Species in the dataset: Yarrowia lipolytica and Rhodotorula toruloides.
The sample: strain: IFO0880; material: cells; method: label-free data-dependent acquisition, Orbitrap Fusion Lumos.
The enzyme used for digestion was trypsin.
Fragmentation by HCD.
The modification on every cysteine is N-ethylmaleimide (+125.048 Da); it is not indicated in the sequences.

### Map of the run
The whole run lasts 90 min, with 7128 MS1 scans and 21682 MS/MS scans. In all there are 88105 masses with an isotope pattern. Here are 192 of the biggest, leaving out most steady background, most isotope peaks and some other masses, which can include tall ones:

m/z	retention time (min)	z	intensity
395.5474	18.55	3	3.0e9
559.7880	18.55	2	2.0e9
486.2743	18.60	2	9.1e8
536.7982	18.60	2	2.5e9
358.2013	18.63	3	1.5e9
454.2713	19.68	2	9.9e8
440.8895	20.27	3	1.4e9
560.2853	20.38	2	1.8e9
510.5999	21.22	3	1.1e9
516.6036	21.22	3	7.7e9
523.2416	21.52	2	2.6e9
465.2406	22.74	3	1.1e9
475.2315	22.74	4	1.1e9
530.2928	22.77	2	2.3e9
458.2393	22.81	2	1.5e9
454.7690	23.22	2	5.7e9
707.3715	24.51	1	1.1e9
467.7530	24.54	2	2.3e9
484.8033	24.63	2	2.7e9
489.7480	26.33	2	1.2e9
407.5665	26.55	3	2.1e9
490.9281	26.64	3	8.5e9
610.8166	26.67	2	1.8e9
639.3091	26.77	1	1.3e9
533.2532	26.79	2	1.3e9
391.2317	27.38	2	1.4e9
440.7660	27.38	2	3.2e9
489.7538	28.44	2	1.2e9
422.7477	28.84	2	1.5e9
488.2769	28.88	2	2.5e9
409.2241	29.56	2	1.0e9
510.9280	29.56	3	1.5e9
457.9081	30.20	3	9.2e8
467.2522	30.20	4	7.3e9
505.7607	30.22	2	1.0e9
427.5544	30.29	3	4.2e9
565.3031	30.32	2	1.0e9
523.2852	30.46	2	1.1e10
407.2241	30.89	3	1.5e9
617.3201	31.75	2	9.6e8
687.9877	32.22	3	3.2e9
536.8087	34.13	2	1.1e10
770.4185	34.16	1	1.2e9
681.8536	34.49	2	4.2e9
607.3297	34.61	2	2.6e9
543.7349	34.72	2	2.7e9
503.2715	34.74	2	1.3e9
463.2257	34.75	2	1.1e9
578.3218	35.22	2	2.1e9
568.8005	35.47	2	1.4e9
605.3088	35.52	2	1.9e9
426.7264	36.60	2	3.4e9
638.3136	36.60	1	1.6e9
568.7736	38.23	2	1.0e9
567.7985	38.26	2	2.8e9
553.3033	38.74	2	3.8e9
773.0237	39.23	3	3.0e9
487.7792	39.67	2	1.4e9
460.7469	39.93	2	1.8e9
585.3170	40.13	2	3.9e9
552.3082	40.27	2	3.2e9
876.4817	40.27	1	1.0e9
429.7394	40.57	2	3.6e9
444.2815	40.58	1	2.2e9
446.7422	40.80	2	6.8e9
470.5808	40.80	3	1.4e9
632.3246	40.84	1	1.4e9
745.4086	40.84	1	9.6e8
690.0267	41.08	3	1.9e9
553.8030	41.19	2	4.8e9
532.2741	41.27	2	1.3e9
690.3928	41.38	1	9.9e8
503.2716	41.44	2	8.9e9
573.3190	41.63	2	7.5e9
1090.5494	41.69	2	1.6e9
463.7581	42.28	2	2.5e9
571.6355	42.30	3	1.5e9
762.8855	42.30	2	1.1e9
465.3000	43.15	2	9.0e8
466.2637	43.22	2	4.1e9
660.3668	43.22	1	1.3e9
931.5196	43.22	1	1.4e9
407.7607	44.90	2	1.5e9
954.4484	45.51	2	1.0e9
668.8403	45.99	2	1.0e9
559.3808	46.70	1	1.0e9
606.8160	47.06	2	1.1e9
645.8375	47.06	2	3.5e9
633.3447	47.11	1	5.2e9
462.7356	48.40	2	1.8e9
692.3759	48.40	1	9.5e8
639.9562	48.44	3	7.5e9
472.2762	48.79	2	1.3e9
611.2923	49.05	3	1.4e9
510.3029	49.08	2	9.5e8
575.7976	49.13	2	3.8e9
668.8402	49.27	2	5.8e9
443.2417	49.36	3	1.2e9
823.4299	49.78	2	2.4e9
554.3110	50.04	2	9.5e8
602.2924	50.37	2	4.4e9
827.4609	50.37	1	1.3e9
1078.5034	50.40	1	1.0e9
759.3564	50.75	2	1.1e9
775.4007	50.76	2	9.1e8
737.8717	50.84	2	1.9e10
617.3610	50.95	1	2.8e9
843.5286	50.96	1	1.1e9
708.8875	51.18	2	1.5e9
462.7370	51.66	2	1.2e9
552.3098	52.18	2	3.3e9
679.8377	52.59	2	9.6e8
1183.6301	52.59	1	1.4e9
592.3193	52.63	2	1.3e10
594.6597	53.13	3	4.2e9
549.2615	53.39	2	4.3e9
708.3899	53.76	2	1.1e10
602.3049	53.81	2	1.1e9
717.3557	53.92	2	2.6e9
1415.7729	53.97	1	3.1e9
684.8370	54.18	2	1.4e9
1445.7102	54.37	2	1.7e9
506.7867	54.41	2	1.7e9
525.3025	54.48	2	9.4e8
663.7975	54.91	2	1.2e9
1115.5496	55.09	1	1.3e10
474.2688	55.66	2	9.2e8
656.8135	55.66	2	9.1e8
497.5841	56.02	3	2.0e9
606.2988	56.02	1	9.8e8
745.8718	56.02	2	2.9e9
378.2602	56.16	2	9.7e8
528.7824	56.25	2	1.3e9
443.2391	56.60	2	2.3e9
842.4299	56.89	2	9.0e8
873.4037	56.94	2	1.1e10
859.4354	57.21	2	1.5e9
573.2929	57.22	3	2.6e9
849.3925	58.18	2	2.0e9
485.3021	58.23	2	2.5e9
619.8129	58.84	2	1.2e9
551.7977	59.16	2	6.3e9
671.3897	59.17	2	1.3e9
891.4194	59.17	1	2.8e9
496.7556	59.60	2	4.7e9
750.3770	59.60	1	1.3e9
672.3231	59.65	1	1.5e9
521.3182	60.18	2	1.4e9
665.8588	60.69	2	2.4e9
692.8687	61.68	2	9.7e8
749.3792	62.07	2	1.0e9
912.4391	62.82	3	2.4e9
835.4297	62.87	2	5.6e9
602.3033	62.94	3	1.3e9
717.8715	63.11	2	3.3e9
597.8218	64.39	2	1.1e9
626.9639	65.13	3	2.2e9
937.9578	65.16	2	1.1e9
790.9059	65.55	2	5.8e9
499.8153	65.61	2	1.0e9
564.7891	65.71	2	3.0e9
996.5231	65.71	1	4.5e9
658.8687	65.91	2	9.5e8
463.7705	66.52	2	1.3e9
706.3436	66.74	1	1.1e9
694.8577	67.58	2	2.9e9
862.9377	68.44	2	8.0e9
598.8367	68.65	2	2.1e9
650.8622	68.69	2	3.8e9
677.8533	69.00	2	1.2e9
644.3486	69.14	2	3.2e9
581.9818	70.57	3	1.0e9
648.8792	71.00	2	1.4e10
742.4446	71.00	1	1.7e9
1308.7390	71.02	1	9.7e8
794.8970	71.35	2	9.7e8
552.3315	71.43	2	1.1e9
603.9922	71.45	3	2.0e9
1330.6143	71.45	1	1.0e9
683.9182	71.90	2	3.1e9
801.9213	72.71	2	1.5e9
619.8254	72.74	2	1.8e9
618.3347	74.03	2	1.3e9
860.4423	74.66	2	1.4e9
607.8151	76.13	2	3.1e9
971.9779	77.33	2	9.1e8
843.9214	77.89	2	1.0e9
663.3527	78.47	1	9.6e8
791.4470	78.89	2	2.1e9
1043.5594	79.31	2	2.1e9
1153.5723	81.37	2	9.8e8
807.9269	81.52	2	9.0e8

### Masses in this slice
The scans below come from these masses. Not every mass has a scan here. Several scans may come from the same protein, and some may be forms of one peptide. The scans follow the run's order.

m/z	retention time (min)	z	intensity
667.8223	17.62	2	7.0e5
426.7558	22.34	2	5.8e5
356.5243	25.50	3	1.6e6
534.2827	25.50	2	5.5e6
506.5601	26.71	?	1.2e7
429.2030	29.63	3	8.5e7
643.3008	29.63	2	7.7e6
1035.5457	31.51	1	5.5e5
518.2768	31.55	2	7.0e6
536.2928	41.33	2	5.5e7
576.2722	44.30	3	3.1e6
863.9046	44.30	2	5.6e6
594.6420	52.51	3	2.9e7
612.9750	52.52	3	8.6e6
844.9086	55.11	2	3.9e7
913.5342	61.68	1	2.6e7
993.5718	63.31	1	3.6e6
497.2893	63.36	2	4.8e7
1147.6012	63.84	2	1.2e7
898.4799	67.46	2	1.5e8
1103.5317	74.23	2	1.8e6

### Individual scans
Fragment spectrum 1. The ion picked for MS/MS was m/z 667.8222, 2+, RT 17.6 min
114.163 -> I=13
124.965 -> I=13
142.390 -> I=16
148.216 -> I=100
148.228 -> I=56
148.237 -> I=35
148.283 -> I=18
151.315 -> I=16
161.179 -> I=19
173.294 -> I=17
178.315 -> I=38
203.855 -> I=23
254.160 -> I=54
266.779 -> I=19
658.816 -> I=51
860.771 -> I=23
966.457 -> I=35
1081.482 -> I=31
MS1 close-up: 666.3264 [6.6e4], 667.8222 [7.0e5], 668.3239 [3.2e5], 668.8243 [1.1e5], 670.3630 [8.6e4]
Proposed peptides:
1. RPDGSSMPSTATK (0.60)
2. another sequence or form (0.40)
Labelled peaks: 254.160 b2 | 658.816 prec-H2O 2+ | 966.457 y10 | 1081.482 y11

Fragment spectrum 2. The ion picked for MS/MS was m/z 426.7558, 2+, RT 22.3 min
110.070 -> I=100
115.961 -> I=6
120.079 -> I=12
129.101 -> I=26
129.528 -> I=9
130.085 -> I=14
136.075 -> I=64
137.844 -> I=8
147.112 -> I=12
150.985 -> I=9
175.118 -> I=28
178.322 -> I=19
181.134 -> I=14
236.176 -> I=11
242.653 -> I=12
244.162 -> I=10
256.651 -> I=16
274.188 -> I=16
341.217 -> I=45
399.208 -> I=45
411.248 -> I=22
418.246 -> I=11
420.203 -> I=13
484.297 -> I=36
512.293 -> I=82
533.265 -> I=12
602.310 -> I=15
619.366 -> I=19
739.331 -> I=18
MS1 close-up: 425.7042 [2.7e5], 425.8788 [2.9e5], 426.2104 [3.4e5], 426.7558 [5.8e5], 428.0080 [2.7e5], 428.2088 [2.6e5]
Proposed peptides: unassigned

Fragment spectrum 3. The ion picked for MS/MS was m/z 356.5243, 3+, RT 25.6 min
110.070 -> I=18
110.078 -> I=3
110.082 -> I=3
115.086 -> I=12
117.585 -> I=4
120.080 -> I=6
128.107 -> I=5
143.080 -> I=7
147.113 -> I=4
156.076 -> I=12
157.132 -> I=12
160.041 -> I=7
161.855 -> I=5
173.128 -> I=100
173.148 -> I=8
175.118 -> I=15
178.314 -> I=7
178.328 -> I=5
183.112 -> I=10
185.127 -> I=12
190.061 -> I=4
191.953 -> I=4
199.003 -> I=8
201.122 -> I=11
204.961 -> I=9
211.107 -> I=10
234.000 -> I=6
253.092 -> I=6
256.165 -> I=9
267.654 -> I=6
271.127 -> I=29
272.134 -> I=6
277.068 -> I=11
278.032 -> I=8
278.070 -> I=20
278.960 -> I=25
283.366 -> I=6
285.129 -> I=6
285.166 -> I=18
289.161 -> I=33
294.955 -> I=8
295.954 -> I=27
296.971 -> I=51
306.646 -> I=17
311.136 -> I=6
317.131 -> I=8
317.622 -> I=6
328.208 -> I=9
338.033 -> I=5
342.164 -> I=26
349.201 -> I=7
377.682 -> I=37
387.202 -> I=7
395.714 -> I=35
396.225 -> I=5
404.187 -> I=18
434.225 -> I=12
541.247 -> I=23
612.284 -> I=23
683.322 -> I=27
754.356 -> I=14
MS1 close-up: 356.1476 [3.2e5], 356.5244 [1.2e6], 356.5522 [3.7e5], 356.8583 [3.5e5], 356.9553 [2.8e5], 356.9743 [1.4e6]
Proposed peptides:
1. SLLAAAHDNR (0.99)
Labelled peaks: 110.070 imm(H) | 115.086 int AA-CO | 143.080 int AA | 157.132 int LA-CO | 173.128 a2 | 175.118 y1 | 183.112 b2-H2O | 185.127 int LA | 201.122 b2 | 253.092 int HD | 256.165 int LAA | 271.127 y4 2+ | 272.134 y2-NH3 | 289.161 y2 | 306.646 y5 2+ | 342.164 y6 2+ | 377.682 y7 2+ | 404.187 y3 | 434.225 y8 2+ | 541.247 y4 | 612.284 y5 | 683.322 y6 | 754.356 y7

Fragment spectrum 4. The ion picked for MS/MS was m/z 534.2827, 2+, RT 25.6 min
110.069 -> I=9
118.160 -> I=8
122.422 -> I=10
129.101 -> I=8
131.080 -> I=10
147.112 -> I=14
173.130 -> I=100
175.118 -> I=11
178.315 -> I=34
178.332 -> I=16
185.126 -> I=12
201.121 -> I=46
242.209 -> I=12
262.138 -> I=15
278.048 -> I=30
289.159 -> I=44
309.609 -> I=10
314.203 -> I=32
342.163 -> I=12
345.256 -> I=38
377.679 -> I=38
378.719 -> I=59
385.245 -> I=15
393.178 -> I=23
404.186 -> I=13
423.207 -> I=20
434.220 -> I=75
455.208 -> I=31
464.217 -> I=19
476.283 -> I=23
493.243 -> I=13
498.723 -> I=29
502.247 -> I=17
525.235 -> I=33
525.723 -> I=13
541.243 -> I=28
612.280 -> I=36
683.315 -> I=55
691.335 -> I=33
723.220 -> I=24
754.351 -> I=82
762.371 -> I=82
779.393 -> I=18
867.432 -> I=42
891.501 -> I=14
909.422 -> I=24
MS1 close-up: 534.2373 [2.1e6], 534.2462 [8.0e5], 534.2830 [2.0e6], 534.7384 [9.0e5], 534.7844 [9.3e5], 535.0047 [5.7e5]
Same neutral mass as scan 3, in a different charge state and at about the same time. Recurring here: that scan's y3, y4, y5, y6, y6 2+, y7, y7 2+ and y8 2+.
Proposed peptides:
1. SLLAAAHDNR (0.99)
Labelled peaks: 110.069 imm(H) | 173.130 a2 | 175.118 y1 | 185.126 int LA | 201.121 b2 | 289.159 y2 | 314.203 b3 | 342.163 y6 2+ | 377.679 y7 2+ | 385.245 b4 | 404.186 y3 | 434.220 y8 2+ | 541.243 y4 | 612.280 y5 | 683.315 y6 | 754.351 y7 | 779.393 b8 | 867.432 y8

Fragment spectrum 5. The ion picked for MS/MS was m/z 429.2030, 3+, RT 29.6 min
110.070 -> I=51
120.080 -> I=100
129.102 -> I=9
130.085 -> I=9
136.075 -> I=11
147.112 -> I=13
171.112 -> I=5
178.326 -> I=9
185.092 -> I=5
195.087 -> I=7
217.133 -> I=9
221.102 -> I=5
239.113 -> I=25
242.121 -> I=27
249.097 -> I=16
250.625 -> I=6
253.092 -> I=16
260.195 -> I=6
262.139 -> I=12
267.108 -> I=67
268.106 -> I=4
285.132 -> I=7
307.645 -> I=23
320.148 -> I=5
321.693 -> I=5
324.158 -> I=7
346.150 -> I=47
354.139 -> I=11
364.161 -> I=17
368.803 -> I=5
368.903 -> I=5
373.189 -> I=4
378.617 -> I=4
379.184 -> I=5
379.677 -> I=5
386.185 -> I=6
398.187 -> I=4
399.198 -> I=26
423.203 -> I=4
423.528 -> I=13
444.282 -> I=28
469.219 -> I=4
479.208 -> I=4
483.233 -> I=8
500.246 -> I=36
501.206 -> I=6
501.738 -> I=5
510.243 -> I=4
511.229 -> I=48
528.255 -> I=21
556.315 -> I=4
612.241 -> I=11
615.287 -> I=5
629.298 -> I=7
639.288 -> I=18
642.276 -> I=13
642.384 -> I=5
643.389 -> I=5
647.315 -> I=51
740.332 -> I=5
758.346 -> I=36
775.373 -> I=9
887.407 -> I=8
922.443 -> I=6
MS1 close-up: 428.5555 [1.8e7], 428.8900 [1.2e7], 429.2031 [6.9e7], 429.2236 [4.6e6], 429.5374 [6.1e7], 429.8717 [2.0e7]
Proposed peptides:
1. HEPFQFTHDK (0.99)
Labelled peaks: 110.070 imm(H) | 120.080 imm(F) | 129.102 y1-H2O | 130.085 y1-NH3 | 147.112 y1 | 239.113 a2 | 249.097 b2-H2O | 250.625 y4 2+ | 253.092 int HD | 262.139 y2 | 267.108 b2 | 320.148 b5 2+ | 324.158 y5 2+ | 346.150 b3-H2O | 354.139 int THD | 364.161 b3 | 373.189 int PFQ | 379.184 y6-H2O 2+ | 379.677 y6-NH3 2+ | 386.185 int FTH | 399.198 y3 | 423.203 prec-H2O 3+ | 423.528 prec-NH3 3+ | 483.233 a4 | 500.246 y4 | 501.206 int FTHD | 501.738 y8-NH3 2+ | 511.229 b4 | 629.298 y5-H2O | 639.288 b5 | 647.315 y5 | 758.346 y6-NH3 | 775.373 y6 | 887.407 b7 | 922.443 y7

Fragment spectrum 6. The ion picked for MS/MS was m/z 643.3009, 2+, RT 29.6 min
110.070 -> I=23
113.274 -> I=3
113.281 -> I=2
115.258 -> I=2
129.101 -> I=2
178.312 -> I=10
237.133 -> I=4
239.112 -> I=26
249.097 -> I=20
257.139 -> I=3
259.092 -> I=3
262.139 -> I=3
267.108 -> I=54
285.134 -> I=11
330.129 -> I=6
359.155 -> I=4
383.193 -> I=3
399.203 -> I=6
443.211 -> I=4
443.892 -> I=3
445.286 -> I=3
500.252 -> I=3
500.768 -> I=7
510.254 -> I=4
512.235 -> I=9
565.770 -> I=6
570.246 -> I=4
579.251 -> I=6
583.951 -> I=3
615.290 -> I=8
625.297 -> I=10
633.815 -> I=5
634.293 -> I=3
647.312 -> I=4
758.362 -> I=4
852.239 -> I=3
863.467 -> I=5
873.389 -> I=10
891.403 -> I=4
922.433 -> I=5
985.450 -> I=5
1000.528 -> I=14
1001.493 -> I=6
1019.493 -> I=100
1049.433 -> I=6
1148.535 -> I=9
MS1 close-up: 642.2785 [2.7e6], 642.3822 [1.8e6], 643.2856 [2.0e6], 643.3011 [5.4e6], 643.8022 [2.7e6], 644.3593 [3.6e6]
The same neutral mass as scan 5, at another charge and at about the same time. Recurring here: scan 5's b2, y2, y3, y4, y5 and y7.
Proposed peptides:
1. HEPFQFTHDK (0.99)
Labelled peaks: 110.070 imm(H) | 129.101 y1-H2O | 239.112 a2 | 249.097 b2-H2O | 262.139 y2 | 267.108 b2 | 399.203 y3 | 500.252 y4 | 510.254 y8 2+ | 565.770 y9-H2O 2+ | 570.246 b9 2+ | 634.293 prec-H2O 2+ | 647.312 y5 | 758.362 int PFQFTH | 922.433 y7 | 1001.493 y8-H2O | 1019.493 y8 | 1148.535 y9

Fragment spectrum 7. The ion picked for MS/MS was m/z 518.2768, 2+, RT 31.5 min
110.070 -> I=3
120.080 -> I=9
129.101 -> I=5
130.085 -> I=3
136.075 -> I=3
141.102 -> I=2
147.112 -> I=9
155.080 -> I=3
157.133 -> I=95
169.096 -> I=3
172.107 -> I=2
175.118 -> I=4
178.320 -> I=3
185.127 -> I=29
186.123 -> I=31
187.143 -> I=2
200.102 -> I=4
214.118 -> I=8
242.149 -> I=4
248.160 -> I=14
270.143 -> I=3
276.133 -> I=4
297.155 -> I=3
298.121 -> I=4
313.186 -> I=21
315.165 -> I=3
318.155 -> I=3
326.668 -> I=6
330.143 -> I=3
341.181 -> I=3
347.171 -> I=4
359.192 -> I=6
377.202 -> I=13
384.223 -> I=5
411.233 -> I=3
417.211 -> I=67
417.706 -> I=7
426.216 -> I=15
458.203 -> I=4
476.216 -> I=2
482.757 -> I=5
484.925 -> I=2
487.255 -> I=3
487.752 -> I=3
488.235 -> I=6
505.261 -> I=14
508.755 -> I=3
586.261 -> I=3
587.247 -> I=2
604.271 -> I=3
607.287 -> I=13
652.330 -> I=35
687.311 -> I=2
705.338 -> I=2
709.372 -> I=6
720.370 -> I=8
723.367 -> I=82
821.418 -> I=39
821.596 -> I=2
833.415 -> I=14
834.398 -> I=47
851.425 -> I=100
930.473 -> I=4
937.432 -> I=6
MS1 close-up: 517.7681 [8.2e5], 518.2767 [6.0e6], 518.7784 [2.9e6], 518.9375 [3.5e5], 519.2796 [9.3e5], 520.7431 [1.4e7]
Proposed peptides:
1. AIQAFQETK (0.99)
Labelled peaks: 120.080 imm(F) | 129.101 y1-H2O | 130.085 y1-NH3 | 147.112 y1 | 157.133 a2 | 172.107 int QA-CO | 185.127 b2 | 200.102 int QA | 242.149 int IQ | 248.160 y2 | 276.133 int FQ | 313.186 b3 | 318.155 y5-NH3 2+ | 326.668 y5 2+ | 347.171 int QAF | 359.192 y3-H2O | 377.202 y3 | 384.223 b4 | 417.211 y7-H2O 2+ | 417.706 y7-NH3 2+ | 426.216 y7 2+ | 476.216 int AFQE | 482.757 y8 2+ | 487.255 y4-H2O | 488.235 y4-NH3 | 505.261 y4 | 652.330 y5 | 723.367 y6 | 833.415 y7-H2O | 834.398 y7-NH3 | 851.425 y7

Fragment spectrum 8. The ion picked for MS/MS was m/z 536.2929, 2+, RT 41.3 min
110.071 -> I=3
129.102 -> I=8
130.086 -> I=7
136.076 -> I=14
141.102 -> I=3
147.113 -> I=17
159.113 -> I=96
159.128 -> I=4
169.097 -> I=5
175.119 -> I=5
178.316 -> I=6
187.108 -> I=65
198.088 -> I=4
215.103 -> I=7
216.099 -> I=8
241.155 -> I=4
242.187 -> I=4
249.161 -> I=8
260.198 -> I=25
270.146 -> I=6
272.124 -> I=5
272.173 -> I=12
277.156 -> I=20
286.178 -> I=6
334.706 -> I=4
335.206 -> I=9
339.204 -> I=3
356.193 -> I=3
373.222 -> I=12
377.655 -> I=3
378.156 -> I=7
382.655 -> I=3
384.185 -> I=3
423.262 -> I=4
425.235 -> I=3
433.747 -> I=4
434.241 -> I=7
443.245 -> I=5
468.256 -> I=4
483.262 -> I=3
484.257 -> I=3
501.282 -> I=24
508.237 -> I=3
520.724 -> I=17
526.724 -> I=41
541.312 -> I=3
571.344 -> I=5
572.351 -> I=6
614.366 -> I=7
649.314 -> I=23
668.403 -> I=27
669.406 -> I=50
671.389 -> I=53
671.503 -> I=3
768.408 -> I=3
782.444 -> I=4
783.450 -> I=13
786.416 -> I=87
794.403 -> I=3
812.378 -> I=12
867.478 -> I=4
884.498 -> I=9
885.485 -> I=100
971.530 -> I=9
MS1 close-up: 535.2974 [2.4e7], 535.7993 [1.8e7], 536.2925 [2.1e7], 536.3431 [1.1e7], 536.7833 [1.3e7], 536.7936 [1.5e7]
Proposed peptides:
1. SVVDGLQTPR (0.99)
Labelled peaks: 159.113 a2 | 169.097 b2-H2O | 175.119 y1 | 187.108 b2 | 215.103 int VD | 272.124 int VDG | 272.173 y2 | 286.178 b3 | 356.193 y3-NH3 | 373.222 y3 | 434.241 y8-H2O 2+ | 443.245 y8 2+ | 484.257 y4-NH3 | 501.282 y4 | 614.366 y5 | 671.389 y6 | 768.408 y7-H2O | 786.416 y7 | 867.478 y8-H2O | 885.485 y8

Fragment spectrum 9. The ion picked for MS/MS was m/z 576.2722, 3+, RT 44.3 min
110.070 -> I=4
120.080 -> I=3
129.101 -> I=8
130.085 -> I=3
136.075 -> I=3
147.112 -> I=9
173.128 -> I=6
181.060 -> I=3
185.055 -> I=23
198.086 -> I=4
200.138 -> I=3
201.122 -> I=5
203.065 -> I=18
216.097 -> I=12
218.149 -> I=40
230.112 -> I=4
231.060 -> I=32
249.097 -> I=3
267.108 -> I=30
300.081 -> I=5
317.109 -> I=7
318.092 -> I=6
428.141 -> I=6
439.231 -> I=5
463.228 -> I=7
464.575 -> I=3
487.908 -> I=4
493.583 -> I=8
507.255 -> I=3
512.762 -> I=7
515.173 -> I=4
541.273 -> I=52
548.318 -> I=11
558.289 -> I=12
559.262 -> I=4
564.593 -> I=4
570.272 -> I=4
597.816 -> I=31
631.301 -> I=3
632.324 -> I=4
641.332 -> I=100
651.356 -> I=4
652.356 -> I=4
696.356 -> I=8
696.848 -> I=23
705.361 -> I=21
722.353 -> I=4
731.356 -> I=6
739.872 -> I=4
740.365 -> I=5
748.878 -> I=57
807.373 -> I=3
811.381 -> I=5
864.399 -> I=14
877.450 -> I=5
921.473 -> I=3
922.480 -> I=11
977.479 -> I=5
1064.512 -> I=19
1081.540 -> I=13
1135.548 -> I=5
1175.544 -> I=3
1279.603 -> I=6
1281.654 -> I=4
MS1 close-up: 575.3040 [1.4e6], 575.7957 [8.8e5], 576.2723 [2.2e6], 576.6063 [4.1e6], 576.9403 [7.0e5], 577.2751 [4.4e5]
Proposed peptides:
1. DDSQSLGFYRPAGDAK (0.99)
Labelled peaks: 120.080 imm(F) | 129.101 y1-H2O | 130.085 y1-NH3 | 136.075 imm(Y) | 147.112 y1 | 198.086 int SQ-H2O | 200.138 y2-H2O | 201.122 y2-NH3 | 203.065 a2 | 216.097 int SQ | 218.149 y2 | 231.060 b2 | 300.081 b3-H2O | 318.092 b3 | 428.141 b4-H2O | 439.231 y8 2+ | 512.762 y9 2+ | 515.173 b5-H2O | 541.273 y10 2+ | 558.289 y6 | 570.272 prec-H2O 3+ | 597.816 y11 2+ | 632.324 y12-H2O 2+ | 641.332 y12 2+ | 696.356 y13-H2O 2+ | 696.848 y13-NH3 2+ | 705.361 y13 2+ | 739.872 y14-H2O 2+ | 740.365 y14-NH3 2+ | 748.878 y14 2+ | 877.450 y8 | 1064.512 y10-NH3 | 1081.540 y10 | 1281.654 y12

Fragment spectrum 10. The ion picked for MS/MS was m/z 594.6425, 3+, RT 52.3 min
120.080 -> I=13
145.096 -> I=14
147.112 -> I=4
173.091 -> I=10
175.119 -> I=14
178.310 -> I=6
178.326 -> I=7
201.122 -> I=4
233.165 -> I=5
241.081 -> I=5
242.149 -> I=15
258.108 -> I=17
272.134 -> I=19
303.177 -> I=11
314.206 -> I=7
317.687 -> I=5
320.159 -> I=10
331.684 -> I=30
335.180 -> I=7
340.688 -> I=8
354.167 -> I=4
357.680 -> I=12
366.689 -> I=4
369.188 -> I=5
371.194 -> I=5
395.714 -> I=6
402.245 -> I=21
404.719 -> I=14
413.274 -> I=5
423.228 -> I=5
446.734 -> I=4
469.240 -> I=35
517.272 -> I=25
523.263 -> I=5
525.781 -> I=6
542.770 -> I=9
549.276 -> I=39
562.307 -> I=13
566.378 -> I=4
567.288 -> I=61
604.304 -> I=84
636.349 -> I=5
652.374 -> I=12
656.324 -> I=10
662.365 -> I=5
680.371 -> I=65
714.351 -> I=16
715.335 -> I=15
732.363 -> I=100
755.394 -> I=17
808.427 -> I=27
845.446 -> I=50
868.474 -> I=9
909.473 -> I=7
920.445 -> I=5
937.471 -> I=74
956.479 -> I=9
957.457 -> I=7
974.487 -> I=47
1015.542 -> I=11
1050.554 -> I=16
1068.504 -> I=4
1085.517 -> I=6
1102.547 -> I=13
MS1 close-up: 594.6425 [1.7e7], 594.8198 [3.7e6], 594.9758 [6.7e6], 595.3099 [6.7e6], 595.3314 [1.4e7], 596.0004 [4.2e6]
Proposed peptides:
1. RDPPTLQELQSDVQR (0.99)
Labelled peaks: 175.119 y1 | 242.149 int LQ | 258.108 int QE | 272.134 b2 | 303.177 y2 | 331.684 b6-H2O 2+ | 340.688 b6 2+ | 357.680 y6-H2O 2+ | 369.188 b3 | 371.194 int LQE | 395.714 b7-H2O 2+ | 402.245 y3 | 404.719 b7 2+ | 423.228 y7 2+ | 469.240 b8 2+ | 517.272 y4 | 525.781 b9 2+ | 542.770 y9-H2O 2+ | 549.276 b5-H2O | 567.288 b5 | 604.304 y5 | 652.374 a6 | 662.365 b6-H2O | 680.371 b6 | 714.351 y6-H2O | 715.335 y6-NH3 | 732.363 y6 | 808.427 b7 | 845.446 y7 | 909.473 a8 | 920.445 b8-NH3 | 937.471 b8 | 956.479 y8-H2O | 957.457 y8-NH3 | 974.487 y8 | 1050.554 b9 | 1085.517 y9-NH3 | 1102.547 y9

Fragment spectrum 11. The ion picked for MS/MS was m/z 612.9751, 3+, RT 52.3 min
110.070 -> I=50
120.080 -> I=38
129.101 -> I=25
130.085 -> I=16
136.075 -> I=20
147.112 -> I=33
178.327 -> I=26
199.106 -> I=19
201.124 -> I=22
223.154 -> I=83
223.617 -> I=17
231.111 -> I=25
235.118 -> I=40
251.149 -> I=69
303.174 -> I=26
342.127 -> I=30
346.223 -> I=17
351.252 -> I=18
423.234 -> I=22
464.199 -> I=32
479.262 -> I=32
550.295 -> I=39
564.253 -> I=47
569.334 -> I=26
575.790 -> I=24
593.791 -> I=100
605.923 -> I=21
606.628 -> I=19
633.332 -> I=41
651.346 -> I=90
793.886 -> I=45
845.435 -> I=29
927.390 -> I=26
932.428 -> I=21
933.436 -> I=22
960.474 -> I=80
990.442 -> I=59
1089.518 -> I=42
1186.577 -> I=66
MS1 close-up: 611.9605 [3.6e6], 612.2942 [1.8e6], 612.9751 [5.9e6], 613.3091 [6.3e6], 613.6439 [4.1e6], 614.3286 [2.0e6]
Proposed peptides:
1. HILN[+0.9840]ATPEDFETHAIK (0.98)
Labelled peaks: 110.070 imm(H) | 120.080 imm(F) | 129.101 y1-H2O | 130.085 y1-NH3 | 147.112 y1 | 199.106 int TP | 223.154 a2 | 251.149 b2 | 342.127 int PED | 346.223 b3-H2O | 423.234 y7 2+ | 479.262 b4 | 550.295 b5 | 569.334 y5 | 593.791 y10 2+ | 633.332 b6-H2O | 651.346 b6 | 793.886 y14 2+ | 960.474 y8 | 1089.518 y9 | 1186.577 y10

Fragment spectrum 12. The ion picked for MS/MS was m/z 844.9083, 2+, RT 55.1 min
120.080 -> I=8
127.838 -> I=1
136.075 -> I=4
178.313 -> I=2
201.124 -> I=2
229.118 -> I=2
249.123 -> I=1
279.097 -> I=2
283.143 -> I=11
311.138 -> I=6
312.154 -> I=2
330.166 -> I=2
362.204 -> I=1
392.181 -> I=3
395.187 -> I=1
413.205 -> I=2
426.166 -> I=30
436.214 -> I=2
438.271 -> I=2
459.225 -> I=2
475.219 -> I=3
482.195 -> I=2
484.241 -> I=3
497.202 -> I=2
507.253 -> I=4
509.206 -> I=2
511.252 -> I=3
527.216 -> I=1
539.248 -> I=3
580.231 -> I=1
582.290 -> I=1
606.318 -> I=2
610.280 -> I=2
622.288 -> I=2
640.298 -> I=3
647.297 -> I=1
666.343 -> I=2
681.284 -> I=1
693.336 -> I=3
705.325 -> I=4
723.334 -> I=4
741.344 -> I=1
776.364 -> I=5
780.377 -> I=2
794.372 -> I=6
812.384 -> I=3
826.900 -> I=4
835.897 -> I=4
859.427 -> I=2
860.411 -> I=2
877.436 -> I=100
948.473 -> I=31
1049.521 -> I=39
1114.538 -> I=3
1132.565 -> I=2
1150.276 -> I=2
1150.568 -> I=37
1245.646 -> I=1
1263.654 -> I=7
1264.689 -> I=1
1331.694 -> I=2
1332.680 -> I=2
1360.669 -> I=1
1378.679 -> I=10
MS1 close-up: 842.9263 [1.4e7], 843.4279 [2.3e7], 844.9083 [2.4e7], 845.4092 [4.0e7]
Proposed peptides:
1. FYDLTTAPSSVASSSR (0.99)
Labelled peaks: 120.080 imm(F) | 136.075 imm(Y) | 201.124 int DL-CO | 229.118 int DL | 279.097 int YD | 283.143 a2 | 311.138 b2 | 312.154 int DLT-H2O | 330.166 int DLT | 392.181 int YDL | 426.166 b3 | 436.214 y4 | 507.253 y5 | 511.252 a4 | 539.248 b4 | 606.318 y6 | 622.288 b5-H2O | 640.298 b5 | 723.334 b6-H2O | 741.344 b6 | 780.377 y8 | 794.372 b7-H2O | 812.384 b7 | 835.897 prec-H2O 2+ | 859.427 y9-H2O | 860.411 y9-NH3 | 877.436 y9 | 948.473 y10 | 1049.521 y11 | 1132.565 y12-H2O | 1150.568 y12 | 1245.646 y13-H2O | 1263.654 y13 | 1360.669 y14-H2O | 1378.679 y14

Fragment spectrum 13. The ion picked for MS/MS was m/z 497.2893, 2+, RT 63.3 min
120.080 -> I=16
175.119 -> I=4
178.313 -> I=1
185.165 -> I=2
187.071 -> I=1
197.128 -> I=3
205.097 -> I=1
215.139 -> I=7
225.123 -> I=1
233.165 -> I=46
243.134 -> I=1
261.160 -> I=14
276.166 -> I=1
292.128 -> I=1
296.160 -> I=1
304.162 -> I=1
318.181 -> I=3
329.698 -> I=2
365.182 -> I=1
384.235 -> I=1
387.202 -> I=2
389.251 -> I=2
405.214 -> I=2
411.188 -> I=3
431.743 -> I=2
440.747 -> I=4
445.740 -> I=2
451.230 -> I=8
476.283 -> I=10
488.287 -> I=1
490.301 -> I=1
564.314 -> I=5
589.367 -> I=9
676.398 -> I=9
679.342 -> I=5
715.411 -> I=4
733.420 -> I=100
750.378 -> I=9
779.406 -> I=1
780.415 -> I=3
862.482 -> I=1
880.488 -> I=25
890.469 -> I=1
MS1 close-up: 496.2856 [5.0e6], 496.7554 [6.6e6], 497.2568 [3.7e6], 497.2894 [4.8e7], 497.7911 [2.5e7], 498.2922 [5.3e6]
Proposed peptides:
1. LFGSLSLTR (0.99)
Labelled peaks: 120.080 imm(F) | 175.119 y1 | 197.128 int LT-H2O | 205.097 int FG | 215.139 int LT | 233.165 a2 | 261.160 b2 | 276.166 y2 | 292.128 int FGS | 318.181 b3 | 329.698 y6-H2O 2+ | 387.202 b4-H2O | 389.251 y3 | 405.214 b4 | 431.743 y8-H2O 2+ | 440.747 y8 2+ | 476.283 y4 | 488.287 prec-H2O 2+ | 589.367 y5 | 676.398 y6 | 715.411 y7-H2O | 733.420 y7 | 862.482 y8-H2O | 880.488 y8

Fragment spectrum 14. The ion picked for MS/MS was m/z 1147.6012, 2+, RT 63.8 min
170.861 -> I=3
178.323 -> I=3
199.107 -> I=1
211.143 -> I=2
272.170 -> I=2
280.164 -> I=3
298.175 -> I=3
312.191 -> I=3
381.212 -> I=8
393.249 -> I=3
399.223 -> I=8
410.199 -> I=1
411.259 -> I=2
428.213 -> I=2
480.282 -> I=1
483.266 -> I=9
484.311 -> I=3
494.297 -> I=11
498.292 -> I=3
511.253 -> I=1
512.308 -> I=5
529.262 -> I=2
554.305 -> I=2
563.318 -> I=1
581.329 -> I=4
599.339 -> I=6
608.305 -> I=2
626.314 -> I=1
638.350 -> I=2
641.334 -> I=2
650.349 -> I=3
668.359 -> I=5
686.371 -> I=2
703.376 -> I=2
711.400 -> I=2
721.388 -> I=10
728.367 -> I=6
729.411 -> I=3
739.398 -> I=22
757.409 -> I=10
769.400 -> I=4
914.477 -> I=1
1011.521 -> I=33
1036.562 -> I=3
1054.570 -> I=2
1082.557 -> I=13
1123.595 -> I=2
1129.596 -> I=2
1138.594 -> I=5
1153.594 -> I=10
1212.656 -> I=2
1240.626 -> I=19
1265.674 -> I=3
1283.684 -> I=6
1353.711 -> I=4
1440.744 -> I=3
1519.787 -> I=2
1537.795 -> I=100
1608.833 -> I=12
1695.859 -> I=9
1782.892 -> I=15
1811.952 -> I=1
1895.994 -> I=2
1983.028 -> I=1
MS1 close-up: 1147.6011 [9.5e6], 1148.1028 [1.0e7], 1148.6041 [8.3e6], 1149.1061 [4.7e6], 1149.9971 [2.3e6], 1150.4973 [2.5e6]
Proposed peptides:
1. TPLSISSAPSLSAAPSVSSAPNPR (0.99)
Labelled peaks: 199.107 b2 | 211.143 int PL | 272.170 y2 | 280.164 int PLS-H2O | 298.175 int PLS | 312.191 b3 | 381.212 b4-H2O | 399.223 b4 | 411.259 int PLSI | 483.266 y4 | 484.311 a5 | 494.297 b5-H2O | 498.292 int PLSIS | 512.308 b5 | 529.262 int PSVSSA | 554.305 y5 | 581.329 b6-H2O | 599.339 b6 | 641.334 y6 | 668.359 b7-H2O | 686.371 b7 | 728.367 y7 | 729.411 a8 | 739.398 b8-H2O | 757.409 b8 | 769.400 y16 2+ | 1011.521 y10 | 1036.562 b11-H2O | 1054.570 b11 | 1082.557 y11 | 1123.595 b12-H2O | 1138.594 prec-H2O 2+ | 1153.594 y12 | 1212.656 b13 | 1240.626 y13 | 1265.674 b14-H2O | 1283.684 b14 | 1353.711 y14 | 1440.744 y15 | 1519.787 y16-H2O | 1537.795 y16 | 1608.833 y17 | 1695.859 y18 | 1782.892 y19 | 1811.952 b20 | 1895.994 y20

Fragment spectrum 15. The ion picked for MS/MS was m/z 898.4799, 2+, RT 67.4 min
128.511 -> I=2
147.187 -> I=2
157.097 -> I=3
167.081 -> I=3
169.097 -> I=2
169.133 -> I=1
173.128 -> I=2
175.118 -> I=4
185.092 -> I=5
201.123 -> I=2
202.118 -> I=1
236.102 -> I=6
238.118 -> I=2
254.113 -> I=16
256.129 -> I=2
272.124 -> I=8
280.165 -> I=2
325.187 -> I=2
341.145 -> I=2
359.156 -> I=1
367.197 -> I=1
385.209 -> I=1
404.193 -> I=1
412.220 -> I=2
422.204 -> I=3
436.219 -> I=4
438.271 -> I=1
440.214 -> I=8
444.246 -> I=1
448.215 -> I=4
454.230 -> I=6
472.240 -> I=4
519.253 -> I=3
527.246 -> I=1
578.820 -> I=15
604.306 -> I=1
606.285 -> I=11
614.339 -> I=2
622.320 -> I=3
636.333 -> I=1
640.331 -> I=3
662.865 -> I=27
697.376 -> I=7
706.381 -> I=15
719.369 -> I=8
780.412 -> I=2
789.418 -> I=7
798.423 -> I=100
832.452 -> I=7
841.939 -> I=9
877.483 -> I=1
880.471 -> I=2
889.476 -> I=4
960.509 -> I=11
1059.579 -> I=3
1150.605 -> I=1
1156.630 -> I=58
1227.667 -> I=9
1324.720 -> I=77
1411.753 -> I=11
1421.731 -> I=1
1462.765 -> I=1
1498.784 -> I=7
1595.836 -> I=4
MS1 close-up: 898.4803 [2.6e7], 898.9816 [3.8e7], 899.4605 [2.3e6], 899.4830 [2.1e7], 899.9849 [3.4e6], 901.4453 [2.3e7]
Proposed peptides:
1. LSPSSPAPVQLLSASADR (0.99)
Labelled peaks: 157.097 int SP-CO | 167.081 int SP-H2O | 169.097 int PA | 173.128 a2 | 175.118 y1 | 185.092 int SP | 201.123 b2 | 238.118 int SPA-H2O | 254.113 int SPS-H2O | 256.129 int SPA | 272.124 int SPS | 280.165 b3-H2O | 325.187 int PVQ | 359.156 int SPSS | 367.197 b4-H2O | 385.209 b4 | 438.271 int PVQL | 440.214 int PSSPA | 444.246 a5 | 448.215 y4 | 454.230 b5-H2O | 472.240 b5 | 519.253 y5 | 578.820 y11 2+ | 606.285 y6 | 614.339 y12 2+ | 622.320 b7-H2O | 640.331 b7 | 662.865 y13 2+ | 697.376 y14-H2O 2+ | 706.381 y14 2+ | 719.369 y7 | 789.418 y16-H2O 2+ | 798.423 y16 2+ | 832.452 y8 | 841.939 y17 2+ | 889.476 prec-H2O 2+ | 960.509 y9 | 1059.579 y10 | 1156.630 y11 | 1227.667 y12 | 1324.720 y13 | 1411.753 y14 | 1498.784 y15 | 1595.836 y16

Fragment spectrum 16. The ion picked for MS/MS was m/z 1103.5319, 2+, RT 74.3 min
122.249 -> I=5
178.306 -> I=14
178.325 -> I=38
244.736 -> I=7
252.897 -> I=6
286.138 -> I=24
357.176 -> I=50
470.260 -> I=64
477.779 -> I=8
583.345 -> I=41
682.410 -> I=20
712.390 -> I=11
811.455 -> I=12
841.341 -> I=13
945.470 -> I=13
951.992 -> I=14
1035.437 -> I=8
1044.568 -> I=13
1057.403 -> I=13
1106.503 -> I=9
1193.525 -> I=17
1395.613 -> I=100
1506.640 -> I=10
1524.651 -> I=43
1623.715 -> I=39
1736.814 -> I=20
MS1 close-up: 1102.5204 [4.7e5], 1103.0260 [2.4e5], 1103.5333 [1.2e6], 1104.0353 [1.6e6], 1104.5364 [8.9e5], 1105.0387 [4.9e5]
Proposed peptides:
1. DVAALIVEPIQSEGGDNHASPS (0.90)
Labelled peaks: 286.138 b3 | 357.176 b4 | 470.260 b5 | 583.345 b6 | 682.410 b7 | 811.455 b8 | 841.341 y9 | 1395.613 y14 | 1506.640 y15-H2O | 1524.651 y15 | 1623.715 y16 | 1736.814 y17

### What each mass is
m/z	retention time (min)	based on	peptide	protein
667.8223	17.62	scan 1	RPDGSSMPSTATK (uncertain)	Elongator complex protein 2 (A0A2T0A963), if the peptide is right
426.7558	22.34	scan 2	unknown	-
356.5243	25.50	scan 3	SLLAAAHDNR	FGENESH: predicted gene_3.601 protein (A0A0K3C9A0)
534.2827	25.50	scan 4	SLLAAAHDNR	FGENESH: predicted gene_3.601 protein (A0A0K3C9A0)
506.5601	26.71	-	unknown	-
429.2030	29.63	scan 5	HEPFQFTHDK	Peptidase M20 dimerisation domain-containing protein (A0A2T0A026)
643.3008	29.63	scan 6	HEPFQFTHDK	Peptidase M20 dimerisation domain-containing protein (A0A2T0A026)
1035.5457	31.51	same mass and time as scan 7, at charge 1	AIQAFQETK	Peptidase M20 dimerisation domain-containing protein (A0A2T0A026)
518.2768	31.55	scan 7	AIQAFQETK	Peptidase M20 dimerisation domain-containing protein (A0A2T0A026)
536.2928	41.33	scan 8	SVVDGLQTPR	FGENESH: predicted gene_12.1 protein (A0A0K3CND5)
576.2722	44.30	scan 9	DDSQSLGFYRPAGDAK	Elongator complex protein 2 (A0A2T0A963)
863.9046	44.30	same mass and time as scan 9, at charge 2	DDSQSLGFYRPAGDAK	Elongator complex protein 2 (A0A2T0A963)
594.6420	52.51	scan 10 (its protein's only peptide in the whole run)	RDPPTLQELQSDVQR	RHTO0S13e04544g1_1 (A0A061BCA6) (rests on one peptide)
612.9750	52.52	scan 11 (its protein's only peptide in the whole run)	HILN[+0.9840]ATPEDFETHAIK	Thioredoxin (A0A511KIE5) (rests on one peptide)
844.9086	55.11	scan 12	FYDLTTAPSSVASSSR	FGENESH: predicted gene_12.1 protein (A0A0K3CND5)
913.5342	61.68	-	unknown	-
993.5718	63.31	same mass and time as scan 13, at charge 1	LFGSLSLTR	4-aminobutyrate aminotransferase (A0A0K3CHQ2)
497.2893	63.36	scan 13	LFGSLSLTR	4-aminobutyrate aminotransferase (A0A0K3CHQ2)
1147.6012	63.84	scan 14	TPLSISSAPSLSAAPSVSSAPNPR	FGENESH: predicted gene_3.601 protein (A0A0K3C9A0)
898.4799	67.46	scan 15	LSPSSPAPVQLLSASADR	Elongator complex protein 2 (A0A2T0A963)
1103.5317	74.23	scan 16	DVAALIVEPIQSEGGDNHASPS	4-aminobutyrate aminotransferase (A0A0K3CHQ2)

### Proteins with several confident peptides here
- Scans 3, 4 and 14: 2 peptides of FGENESH: predicted gene_3.601 protein (FGENESH: predicted gene_3.601, A0A0K3C9A0). These scans cover residues 239-262 and 383-392 of its 415 residues.
- Scans 5, 6 and 7: 2 peptides of Peptidase M20 dimerisation domain-containing protein (AAT19DRAFT_10210, A0A2T0A026). These scans cover residues 111-120 and 143-151 of its 477 residues.
- Scans 8 and 12: 2 peptides of FGENESH: predicted gene_12.1 protein (FGENESH: predicted gene_12.1, A0A0K3CND5). These scans cover residues 266-275 and 336-351 of its 788 residues.
- Scans 9 and 15: 2 peptides of Elongator complex protein 2 (AAT19DRAFT_14918, A0A2T0A963). These scans cover residues 342-359 and 709-724 of its 860 residues. Scan 1 may belong here too.
- Scans 13 and 16: 2 peptides of 4-aminobutyrate aminotransferase (FGENESH: predicted gene_8.189, A0A0K3CHQ2). These scans cover residues 226-234 and 291-312 of its 509 residues.